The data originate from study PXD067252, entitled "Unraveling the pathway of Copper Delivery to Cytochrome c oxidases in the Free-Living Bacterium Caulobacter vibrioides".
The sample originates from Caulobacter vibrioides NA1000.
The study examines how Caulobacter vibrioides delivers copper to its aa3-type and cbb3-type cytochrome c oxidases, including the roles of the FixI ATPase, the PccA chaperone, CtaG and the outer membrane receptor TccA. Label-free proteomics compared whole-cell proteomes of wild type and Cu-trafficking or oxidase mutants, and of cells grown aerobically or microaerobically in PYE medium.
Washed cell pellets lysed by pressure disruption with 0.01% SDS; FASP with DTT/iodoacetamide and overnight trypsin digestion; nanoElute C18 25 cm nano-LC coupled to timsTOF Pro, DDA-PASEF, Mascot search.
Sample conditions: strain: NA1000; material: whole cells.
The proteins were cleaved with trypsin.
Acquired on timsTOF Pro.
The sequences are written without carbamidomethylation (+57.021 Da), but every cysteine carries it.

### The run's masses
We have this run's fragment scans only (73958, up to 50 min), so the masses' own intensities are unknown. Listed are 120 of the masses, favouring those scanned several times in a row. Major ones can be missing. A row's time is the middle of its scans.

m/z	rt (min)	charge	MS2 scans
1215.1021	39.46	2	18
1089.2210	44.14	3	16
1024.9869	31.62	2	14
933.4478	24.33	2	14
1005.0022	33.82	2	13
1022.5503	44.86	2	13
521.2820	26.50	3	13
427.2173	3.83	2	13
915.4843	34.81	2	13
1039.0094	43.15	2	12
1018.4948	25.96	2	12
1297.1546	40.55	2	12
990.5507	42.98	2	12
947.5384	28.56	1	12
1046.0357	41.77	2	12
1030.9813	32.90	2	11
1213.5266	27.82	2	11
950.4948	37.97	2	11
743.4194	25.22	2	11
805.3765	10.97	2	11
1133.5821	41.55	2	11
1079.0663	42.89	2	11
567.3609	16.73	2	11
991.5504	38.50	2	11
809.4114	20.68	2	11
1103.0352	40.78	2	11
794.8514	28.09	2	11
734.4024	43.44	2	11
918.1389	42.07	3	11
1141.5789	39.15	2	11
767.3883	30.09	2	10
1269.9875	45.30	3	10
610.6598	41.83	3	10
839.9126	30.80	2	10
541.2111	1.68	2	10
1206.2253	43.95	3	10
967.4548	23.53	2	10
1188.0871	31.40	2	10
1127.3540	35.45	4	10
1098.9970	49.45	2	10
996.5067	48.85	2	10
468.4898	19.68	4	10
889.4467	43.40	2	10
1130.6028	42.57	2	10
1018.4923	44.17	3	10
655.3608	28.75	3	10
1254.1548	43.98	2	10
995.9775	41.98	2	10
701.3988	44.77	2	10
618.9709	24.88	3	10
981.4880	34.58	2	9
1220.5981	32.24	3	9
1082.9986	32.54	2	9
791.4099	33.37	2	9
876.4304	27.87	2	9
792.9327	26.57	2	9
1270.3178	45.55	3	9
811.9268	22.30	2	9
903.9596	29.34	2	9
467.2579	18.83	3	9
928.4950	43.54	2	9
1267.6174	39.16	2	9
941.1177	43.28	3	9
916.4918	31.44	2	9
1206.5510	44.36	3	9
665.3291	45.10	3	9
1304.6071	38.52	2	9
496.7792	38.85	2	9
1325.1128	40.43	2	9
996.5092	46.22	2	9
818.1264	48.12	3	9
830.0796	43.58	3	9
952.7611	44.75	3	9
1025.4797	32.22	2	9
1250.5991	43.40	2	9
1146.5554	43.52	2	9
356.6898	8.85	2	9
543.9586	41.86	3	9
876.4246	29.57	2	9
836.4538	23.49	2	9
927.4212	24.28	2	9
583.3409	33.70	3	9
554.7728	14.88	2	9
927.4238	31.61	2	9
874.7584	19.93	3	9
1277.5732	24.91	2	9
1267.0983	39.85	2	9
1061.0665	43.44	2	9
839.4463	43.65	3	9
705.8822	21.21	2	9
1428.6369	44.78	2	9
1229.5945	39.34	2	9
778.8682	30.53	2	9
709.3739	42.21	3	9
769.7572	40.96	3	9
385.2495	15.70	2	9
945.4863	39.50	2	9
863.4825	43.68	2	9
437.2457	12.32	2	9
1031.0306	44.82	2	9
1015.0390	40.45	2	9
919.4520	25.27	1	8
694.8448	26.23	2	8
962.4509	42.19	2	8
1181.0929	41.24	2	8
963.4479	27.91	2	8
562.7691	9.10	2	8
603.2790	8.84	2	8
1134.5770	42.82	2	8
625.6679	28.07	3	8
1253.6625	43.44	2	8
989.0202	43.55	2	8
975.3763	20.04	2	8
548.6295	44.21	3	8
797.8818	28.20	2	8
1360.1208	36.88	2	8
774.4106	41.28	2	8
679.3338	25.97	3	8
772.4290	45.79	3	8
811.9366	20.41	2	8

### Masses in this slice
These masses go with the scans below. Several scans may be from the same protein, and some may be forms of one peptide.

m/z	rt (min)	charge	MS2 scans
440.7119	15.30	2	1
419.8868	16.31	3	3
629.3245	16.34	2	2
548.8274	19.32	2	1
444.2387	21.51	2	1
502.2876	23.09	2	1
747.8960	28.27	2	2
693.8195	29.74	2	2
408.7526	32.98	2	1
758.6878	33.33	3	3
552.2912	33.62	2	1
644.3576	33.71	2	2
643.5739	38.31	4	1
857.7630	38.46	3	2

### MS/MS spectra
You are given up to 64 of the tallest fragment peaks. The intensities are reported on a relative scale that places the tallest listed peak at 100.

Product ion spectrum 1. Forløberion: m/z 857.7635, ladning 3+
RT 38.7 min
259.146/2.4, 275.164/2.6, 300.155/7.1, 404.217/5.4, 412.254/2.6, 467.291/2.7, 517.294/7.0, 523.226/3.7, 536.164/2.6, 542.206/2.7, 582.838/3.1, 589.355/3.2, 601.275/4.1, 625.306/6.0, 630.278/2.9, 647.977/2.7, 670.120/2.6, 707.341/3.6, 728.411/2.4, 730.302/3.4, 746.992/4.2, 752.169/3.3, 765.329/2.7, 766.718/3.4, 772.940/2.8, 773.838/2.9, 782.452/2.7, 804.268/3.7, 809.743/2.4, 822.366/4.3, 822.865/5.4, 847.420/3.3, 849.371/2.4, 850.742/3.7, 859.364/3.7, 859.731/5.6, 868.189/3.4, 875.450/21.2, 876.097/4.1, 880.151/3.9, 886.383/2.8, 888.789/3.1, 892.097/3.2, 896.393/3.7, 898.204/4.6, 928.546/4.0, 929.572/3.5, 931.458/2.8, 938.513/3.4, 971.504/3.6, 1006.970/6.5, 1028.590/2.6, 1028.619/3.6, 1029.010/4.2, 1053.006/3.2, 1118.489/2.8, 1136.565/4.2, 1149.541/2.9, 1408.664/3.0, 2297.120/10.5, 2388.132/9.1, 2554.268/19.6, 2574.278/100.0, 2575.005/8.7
Peak identities:
  300.155 b3
  404.217 y3
  517.294 y4
  582.838 y10(2+)
  728.411 y13(2+)
  822.366 b15(2+)
  822.865 b15(2+) 13C
  896.393 b8
  928.546 y8
  971.504 y17(2+)
  1136.565 y20(2+)
  2297.120 b21
Match: ALDLGCHEGYPGHHVLNALLEQK - 90%

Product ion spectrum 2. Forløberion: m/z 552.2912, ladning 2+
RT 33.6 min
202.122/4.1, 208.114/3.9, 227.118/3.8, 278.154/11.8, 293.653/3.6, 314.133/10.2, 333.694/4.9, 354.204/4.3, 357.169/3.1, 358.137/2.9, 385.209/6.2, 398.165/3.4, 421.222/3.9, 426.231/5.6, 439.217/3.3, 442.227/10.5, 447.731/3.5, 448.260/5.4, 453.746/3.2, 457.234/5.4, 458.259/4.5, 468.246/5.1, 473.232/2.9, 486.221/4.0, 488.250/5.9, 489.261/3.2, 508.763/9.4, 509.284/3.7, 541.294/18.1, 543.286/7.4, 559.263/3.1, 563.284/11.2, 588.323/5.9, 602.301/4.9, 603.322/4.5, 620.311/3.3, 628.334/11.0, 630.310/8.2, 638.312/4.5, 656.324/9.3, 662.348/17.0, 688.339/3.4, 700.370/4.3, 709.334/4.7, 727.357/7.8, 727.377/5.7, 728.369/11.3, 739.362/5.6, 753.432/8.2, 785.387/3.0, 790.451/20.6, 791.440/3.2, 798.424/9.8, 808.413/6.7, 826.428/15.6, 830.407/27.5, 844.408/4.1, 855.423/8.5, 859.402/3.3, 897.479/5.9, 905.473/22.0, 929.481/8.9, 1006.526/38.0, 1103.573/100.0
Peak identities:
  278.154 y2
  314.133 b3
  385.209 int. VDAV
  442.227 b4
  448.260 y4
  541.294 b5
  543.286 parent-H2O(2+)
  563.284 y5
  638.312 b6-H2O
  656.324 b6
  662.348 y6
  727.357 b7
  790.451 y7
  808.413 b8-H2O
  826.428 b8
  905.473 y8
  1006.526 y9
  1103.573 parent
Match: PTDKVDAVMK - 99%

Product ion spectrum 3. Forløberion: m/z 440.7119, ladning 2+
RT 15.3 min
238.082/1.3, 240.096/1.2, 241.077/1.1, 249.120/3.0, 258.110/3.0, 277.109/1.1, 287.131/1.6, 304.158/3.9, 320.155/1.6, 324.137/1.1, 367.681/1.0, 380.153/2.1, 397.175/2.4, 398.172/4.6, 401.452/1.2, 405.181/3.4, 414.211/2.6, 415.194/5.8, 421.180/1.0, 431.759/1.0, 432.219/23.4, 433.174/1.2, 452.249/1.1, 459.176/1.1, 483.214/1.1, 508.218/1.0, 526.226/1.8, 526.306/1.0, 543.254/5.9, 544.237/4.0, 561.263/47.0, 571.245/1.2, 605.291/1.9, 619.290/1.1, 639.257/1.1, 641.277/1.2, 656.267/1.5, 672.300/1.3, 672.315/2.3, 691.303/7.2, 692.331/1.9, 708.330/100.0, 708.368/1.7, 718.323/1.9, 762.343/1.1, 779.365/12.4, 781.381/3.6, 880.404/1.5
Peak identities:
  240.096 int. EQ-H2O
  258.110 int. EQ
  287.131 y2-NH3
  304.158 y2
  320.155 b3
  414.211 y3-H2O
  415.194 y3-NH3
  432.219 y3
  543.254 y4-H2O
  544.237 y4-NH3
  561.263 y4
  691.303 y5-NH3
  708.330 y5
  762.343 y6-NH3
  779.365 y6
Match: TAFEQER - 99%

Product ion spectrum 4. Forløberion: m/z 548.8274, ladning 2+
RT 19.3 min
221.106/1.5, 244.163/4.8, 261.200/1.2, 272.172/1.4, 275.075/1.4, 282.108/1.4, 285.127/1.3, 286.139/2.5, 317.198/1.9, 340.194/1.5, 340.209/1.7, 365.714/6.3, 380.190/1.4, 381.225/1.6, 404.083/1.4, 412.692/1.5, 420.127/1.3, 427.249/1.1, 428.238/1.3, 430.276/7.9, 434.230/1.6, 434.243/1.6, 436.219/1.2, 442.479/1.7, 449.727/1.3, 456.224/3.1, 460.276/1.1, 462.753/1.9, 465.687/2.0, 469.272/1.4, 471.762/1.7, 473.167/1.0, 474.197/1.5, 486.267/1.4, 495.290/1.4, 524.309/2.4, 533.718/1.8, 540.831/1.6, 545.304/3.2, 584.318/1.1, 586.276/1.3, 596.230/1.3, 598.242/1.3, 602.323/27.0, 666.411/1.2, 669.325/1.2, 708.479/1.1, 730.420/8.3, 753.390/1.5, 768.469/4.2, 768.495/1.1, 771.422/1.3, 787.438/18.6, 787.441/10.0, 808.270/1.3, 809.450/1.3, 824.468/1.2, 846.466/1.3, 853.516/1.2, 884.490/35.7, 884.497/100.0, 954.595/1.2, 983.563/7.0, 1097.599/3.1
Peak identities:
  286.139 int. GDL
  365.714 y7(2+)
  430.276 y4
  545.304 y5
  584.318 y6-H2O
  602.323 y6
  730.420 y7
  787.441 y8
  884.497 y9
  983.563 y10
Match: IVPGKGDLAAR - 99%

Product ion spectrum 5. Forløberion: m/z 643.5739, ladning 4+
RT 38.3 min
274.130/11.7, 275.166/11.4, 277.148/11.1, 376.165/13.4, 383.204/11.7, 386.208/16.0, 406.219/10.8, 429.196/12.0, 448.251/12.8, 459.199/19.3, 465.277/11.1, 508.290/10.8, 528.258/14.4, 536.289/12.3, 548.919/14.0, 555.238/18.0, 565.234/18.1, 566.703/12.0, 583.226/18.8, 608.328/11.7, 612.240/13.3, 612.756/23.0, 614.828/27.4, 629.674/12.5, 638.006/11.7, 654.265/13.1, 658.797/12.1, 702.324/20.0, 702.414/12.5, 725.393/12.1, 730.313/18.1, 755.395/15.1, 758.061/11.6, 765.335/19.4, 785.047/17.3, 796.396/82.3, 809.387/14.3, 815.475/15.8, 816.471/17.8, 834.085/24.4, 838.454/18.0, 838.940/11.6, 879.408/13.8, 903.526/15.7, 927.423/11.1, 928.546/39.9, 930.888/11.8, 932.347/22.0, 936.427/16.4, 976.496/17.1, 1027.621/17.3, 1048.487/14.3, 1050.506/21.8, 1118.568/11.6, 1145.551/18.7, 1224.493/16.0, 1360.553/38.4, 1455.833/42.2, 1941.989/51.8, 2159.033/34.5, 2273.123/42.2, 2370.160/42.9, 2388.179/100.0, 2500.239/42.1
Peak identities:
  275.166 y2
  386.208 y3-H2O
  758.061 y20(3+)
  796.396 y21(3+)
  815.475 y7
  834.085 y22(3+)
  838.454 y15(2+)
  927.423 b17-NH3(2+)
  928.546 y8
  1027.621 y9
  1455.833 y13
  1941.989 y17
  2159.033 y19
  2370.160 y21-NH3
  2500.239 y22
Match: ALDLGCHEGYPGHHVLNALLEQK - 99%

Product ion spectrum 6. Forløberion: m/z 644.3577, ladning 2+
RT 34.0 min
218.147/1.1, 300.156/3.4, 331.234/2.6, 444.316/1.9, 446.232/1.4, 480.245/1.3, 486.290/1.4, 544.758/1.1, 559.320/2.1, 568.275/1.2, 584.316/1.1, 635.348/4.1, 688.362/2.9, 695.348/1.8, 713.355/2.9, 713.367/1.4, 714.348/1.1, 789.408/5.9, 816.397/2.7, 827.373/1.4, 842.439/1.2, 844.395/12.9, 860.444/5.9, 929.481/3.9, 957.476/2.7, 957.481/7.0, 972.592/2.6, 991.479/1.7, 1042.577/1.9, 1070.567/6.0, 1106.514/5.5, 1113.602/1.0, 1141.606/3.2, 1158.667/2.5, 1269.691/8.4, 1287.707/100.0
Peak identities:
  218.147 y2
  331.234 y3
  444.316 y4
  568.275 b5-NH3
  635.348 parent-H2O(2+)
  695.348 b6-H2O
  713.355 b6
  816.397 a7
  827.373 b7-NH3
  844.395 b7
  929.481 a8
  957.481 b8
  972.592 y8
  1070.567 b9
  1113.602 a10
  1141.606 b10
  1158.667 y10
  1287.707 parent
Match: EADRLQMLLAK - 99%

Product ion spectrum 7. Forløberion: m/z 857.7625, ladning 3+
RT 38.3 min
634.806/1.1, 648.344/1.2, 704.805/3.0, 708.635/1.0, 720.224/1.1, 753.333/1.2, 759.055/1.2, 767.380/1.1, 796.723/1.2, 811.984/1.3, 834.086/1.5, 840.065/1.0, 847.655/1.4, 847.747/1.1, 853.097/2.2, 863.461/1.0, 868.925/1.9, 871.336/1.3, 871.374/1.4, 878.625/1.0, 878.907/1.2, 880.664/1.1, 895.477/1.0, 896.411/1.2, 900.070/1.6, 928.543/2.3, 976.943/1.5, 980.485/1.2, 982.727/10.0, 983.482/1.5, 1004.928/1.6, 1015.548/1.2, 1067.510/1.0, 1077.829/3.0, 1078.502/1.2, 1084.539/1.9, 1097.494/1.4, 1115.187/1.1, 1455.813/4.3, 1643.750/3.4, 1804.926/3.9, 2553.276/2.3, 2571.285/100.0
Same neutral mass as scan 5, at another charge and at about the same time. Recurring here: scan 5's y8, y13 and y22(3+).
Peak identities:
  834.086 y22(3+)
  878.907 b16(2+)
  896.411 b8
  928.543 y8
  1084.539 b20(2+)
  1455.813 y13
  1643.750 b15
  1804.926 y16
  2571.285 parent
Match: ALDLGCHEGYPGHHVLNALLEQK - 90%

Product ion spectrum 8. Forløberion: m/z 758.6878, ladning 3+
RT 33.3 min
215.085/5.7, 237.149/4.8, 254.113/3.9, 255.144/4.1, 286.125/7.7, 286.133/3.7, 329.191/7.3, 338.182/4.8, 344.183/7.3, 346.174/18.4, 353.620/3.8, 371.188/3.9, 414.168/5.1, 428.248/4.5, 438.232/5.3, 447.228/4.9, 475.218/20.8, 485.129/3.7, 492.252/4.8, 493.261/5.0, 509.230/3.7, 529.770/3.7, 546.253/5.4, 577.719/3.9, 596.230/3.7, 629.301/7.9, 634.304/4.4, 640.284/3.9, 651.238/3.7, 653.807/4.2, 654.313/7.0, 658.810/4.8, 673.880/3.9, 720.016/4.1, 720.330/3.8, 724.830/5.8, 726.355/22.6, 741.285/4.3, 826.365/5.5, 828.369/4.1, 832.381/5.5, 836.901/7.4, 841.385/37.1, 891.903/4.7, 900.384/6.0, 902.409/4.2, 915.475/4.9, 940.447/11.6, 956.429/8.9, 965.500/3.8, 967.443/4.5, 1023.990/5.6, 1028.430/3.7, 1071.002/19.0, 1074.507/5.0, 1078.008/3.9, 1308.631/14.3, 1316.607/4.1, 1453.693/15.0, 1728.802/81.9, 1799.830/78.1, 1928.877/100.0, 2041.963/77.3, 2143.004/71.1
Peak identities:
  215.085 b2-H2O
  255.144 y2-NH3
  329.191 y3
  344.183 int. TLE
  346.174 b3
  447.228 a4
  475.218 b4
  492.252 y4
  509.230 b9(2+)
  546.253 b5
  629.301 y11(2+)
  658.810 b12-H2O(2+)
  726.355 y6
  841.385 y7
  891.903 b16(2+)
  940.447 y8
  956.429 y17-NH3(2+)
  1316.607 b12-H2O
  1728.802 y15
  1799.830 y16
  1928.877 y17
  2041.963 y18
  2143.004 y19
Match: MTLEAGEREPGYVDAYYGPR - 99%

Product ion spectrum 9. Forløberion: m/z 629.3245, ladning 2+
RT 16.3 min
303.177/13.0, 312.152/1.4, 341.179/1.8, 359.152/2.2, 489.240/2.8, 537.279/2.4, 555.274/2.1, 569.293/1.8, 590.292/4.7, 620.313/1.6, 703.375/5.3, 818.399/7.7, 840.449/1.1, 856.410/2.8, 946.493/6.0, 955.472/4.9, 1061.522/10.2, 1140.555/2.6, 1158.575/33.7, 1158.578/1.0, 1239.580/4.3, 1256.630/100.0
Peak identities:
  303.177 y2
  312.152 b3
  341.179 int. PDK
  359.152 int. DKD
  489.240 y4
  555.274 b5
  569.293 int. PDKDL
  590.292 y5
  620.313 parent-H2O(2+)
  703.375 y6
  818.399 y7
  840.449 b8
  946.493 y8
  955.472 b9
  1061.522 y9
  1140.555 y10-H2O
  1158.575 y10
Match: VPDKDLTADQR - 99%

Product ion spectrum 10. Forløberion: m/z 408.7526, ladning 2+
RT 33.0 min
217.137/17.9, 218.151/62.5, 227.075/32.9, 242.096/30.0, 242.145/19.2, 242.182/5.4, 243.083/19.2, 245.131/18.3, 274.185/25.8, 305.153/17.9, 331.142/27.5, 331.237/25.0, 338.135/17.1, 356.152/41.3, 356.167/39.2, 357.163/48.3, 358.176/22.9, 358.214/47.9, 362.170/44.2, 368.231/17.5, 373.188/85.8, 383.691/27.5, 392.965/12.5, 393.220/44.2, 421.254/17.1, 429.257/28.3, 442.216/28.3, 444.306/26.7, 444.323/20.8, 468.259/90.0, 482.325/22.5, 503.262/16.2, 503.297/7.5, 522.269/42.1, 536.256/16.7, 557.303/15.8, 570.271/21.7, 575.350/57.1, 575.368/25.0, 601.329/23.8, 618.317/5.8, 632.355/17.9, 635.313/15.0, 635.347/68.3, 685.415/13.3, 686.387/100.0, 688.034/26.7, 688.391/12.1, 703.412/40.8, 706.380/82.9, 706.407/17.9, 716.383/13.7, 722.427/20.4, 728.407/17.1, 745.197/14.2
Relative to scan 6, the neutral mass is about 471.21 Da lighter. Recurring here: that scan's y2, y3 and y4. Shifted by that mass: that scan's b6 to 242.145 (b2 here), b7 to 373.188 (b3 here).
Peak identities:
  218.151 y2
  242.145 b2
  331.237 y3
  356.167 b3-NH3
  358.214 int. MLL
  373.188 b3
  444.323 y4
  468.259 b4-H2O
  575.350 y5
  686.387 y6-NH3
  703.412 y6
Match: LQMLLAK - 99%

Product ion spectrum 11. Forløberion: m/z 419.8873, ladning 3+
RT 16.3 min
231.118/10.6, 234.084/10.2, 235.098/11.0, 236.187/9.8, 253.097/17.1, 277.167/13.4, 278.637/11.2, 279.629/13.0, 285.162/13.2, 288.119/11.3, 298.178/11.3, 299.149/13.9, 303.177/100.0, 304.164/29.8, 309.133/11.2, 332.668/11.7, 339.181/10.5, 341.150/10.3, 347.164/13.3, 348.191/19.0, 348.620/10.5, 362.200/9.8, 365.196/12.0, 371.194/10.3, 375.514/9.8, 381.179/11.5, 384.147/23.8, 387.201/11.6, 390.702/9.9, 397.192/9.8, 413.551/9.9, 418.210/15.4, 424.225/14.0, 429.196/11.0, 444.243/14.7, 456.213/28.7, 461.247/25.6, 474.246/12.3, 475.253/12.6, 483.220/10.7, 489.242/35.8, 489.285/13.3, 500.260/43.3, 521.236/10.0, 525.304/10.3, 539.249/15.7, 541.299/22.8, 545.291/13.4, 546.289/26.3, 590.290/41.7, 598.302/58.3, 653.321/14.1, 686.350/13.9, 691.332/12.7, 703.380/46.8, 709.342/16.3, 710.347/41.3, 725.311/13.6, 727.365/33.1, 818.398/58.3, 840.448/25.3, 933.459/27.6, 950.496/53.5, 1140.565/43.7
The same neutral mass as scan 9, in a different charge state and at about the same time. Recurring here: scan 9's b8, y2, y4, y5, y6 and y7.
Peak identities:
  288.119 int. TAD
  303.177 y2
  418.210 y3
  489.242 y4
  590.290 y5
  686.350 y6-NH3
  703.380 y6
  818.398 y7
  840.448 b8
  1140.565 y10-H2O
Match: VPDKDLTADQR - 99%

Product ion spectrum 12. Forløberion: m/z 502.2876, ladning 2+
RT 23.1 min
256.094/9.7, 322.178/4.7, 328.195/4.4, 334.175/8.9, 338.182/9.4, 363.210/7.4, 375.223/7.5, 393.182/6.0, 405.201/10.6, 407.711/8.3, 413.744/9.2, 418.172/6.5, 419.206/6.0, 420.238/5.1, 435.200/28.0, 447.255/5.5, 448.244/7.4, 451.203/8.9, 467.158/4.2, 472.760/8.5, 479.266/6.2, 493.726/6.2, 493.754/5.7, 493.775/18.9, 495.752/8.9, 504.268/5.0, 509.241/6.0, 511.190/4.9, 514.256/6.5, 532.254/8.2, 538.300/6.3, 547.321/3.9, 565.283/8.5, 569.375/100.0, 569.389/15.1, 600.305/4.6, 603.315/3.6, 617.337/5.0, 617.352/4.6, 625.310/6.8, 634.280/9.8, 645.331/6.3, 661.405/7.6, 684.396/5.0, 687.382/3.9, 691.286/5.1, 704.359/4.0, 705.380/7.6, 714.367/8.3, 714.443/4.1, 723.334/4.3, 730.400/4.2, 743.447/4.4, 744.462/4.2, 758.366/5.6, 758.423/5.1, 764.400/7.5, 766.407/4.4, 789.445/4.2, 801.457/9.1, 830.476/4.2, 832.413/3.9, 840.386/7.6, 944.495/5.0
Peak identities:
  418.172 b3-NH3
  435.200 b3
  493.775 parent-NH3(2+)
  532.254 b4
  569.375 y5
  617.337 a5
  645.331 b5
  684.396 y6
  758.423 b6
Match: RYDPILAR - 98%

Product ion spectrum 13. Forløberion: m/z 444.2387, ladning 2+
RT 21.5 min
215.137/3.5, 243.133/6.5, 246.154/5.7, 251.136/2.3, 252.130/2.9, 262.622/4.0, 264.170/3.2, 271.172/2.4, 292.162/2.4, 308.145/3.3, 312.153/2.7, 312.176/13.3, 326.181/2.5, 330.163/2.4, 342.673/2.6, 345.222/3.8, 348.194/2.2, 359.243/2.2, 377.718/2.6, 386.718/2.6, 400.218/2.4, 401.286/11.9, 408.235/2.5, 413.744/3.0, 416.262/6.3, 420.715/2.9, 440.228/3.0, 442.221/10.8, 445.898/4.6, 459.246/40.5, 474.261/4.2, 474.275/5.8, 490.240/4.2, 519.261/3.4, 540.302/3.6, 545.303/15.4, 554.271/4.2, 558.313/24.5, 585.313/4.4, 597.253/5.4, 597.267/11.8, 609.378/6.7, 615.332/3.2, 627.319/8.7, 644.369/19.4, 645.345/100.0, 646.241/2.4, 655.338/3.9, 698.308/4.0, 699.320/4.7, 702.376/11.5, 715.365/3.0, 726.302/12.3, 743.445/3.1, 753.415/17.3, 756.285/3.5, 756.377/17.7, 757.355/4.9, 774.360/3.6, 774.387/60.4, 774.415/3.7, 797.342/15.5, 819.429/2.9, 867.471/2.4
Peak identities:
  215.137 a2
  243.133 b2
  312.153 b3-H2O
  312.176 y2
  330.163 b3
  442.221 y3-NH3
  459.246 y3
  540.302 y4-H2O
  558.313 y4
  645.345 y5
  756.377 y6-H2O
  757.355 y6-NH3
  774.387 y6
Match: IESVFHR - 99%

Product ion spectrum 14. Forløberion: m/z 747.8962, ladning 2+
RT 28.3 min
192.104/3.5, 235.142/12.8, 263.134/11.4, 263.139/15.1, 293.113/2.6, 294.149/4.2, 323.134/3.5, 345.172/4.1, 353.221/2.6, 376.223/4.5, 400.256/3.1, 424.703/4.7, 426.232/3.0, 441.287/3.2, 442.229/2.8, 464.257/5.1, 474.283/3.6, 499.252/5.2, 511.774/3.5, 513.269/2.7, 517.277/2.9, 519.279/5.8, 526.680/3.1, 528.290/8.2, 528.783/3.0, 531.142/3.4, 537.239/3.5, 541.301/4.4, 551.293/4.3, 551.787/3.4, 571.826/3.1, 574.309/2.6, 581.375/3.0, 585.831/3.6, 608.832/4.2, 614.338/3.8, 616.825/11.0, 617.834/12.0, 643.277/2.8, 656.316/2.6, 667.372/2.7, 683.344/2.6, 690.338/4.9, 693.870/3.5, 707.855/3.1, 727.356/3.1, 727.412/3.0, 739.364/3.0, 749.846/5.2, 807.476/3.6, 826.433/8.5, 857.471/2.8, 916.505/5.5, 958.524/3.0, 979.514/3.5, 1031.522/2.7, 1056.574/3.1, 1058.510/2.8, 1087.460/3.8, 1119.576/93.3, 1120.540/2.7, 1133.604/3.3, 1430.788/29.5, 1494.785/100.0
Peak identities:
  235.142 a2
  263.139 b2
  294.149 y2
  376.223 b3
  400.256 y4-CH4SO
  442.229 int. PTDK
  464.257 y4
  541.301 int. PTDKV
  551.293 y10-H2O(2+)
  551.787 b10(2+)
  616.825 y11(2+)
  857.471 y8-CH4SO
  916.505 b8
  958.524 y9-CH4SO
  1031.522 b9
  1119.576 y10
  1494.785 parent
Match: YVIPTDKVDAVM[Oxidation]K - 99%

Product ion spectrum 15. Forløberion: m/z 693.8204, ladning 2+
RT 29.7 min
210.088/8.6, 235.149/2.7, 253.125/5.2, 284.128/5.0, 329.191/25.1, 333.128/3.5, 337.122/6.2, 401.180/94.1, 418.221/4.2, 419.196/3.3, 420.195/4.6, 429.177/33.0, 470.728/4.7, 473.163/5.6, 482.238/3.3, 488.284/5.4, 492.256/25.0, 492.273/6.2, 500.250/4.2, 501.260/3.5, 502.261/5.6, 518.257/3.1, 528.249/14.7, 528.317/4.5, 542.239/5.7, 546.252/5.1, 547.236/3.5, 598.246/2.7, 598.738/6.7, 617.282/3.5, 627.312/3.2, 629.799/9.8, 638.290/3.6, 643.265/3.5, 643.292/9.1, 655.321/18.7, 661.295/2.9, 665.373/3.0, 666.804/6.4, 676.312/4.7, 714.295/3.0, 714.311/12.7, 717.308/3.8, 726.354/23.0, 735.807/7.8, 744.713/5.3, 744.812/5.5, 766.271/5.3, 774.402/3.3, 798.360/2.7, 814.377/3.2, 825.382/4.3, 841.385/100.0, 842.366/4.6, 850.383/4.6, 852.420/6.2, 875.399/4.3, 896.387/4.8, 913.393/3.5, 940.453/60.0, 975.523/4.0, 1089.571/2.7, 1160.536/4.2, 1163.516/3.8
Relative to scan 8, this peptide measures about 887.42 Da lighter. Recurring here: that scan's y3, y4, y6, y7 and y8.
Peak identities:
  284.128 b3
  329.191 y3
  429.177 b4-H2O
  470.728 y8(2+)
  492.256 y4
  518.257 a5
  528.249 b5-H2O
  546.252 b5
  638.290 y5-NH3
  643.265 b6-H2O
  655.321 y5
  661.295 b6
  714.311 b7-H2O
  726.354 y6
  841.385 y7
  940.453 y8
  1160.536 y10
Match: EPGYVDAYYGPR - 99%

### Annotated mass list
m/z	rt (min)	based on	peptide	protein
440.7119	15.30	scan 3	TAFEQER	DUF885 domain-containing protein (A0A0H3CCY9)
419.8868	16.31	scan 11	VPDKDLTADQR	DUF885 domain-containing protein (A0A0H3CCY9)
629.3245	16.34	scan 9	VPDKDLTADQR	DUF885 domain-containing protein (A0A0H3CCY9)
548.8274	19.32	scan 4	IVPGKGDLAAR	DUF885 domain-containing protein (A0A0H3CCY9)
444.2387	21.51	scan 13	IESVFHR	parE3
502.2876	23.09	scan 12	RYDPILAR	DUF885 domain-containing protein (A0A0H3CCY9)
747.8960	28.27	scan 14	YVIPTDKVDAVM[Oxidation]K	DUF885 domain-containing protein (A0A0H3CCY9)
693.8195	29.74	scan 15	EPGYVDAYYGPR	DUF885 domain-containing protein (A0A0H3CCY9)
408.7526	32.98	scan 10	LQMLLAK	DUF885 domain-containing protein (A0A0H3CCY9)
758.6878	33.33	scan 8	MTLEAGEREPGYVDAYYGPR	DUF885 domain-containing protein (A0A0H3CCY9)
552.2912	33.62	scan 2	PTDKVDAVMK	DUF885 domain-containing protein (A0A0H3CCY9)
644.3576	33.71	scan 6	EADRLQMLLAK	DUF885 domain-containing protein (A0A0H3CCY9)
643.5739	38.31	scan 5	ALDLGCHEGYPGHHVLNALLEQK	DUF885 domain-containing protein (A0A0H3CCY9)
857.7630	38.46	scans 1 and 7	ALDLGCHEGYPGHHVLNALLEQK	DUF885 domain-containing protein (A0A0H3CCY9)

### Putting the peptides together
- Scans 1, 2, 3, 4, 5, 6, 7, 8, 9, 10, 11, 12, 14 and 15: 11 peptides of DUF885 domain-containing protein (CCNA_03382, A0A0H3CCY9). These scans cover residues 41-60, 79-100, 146-153, 157-167, 175-187, 246-268 and 309-315 of its 433 residues.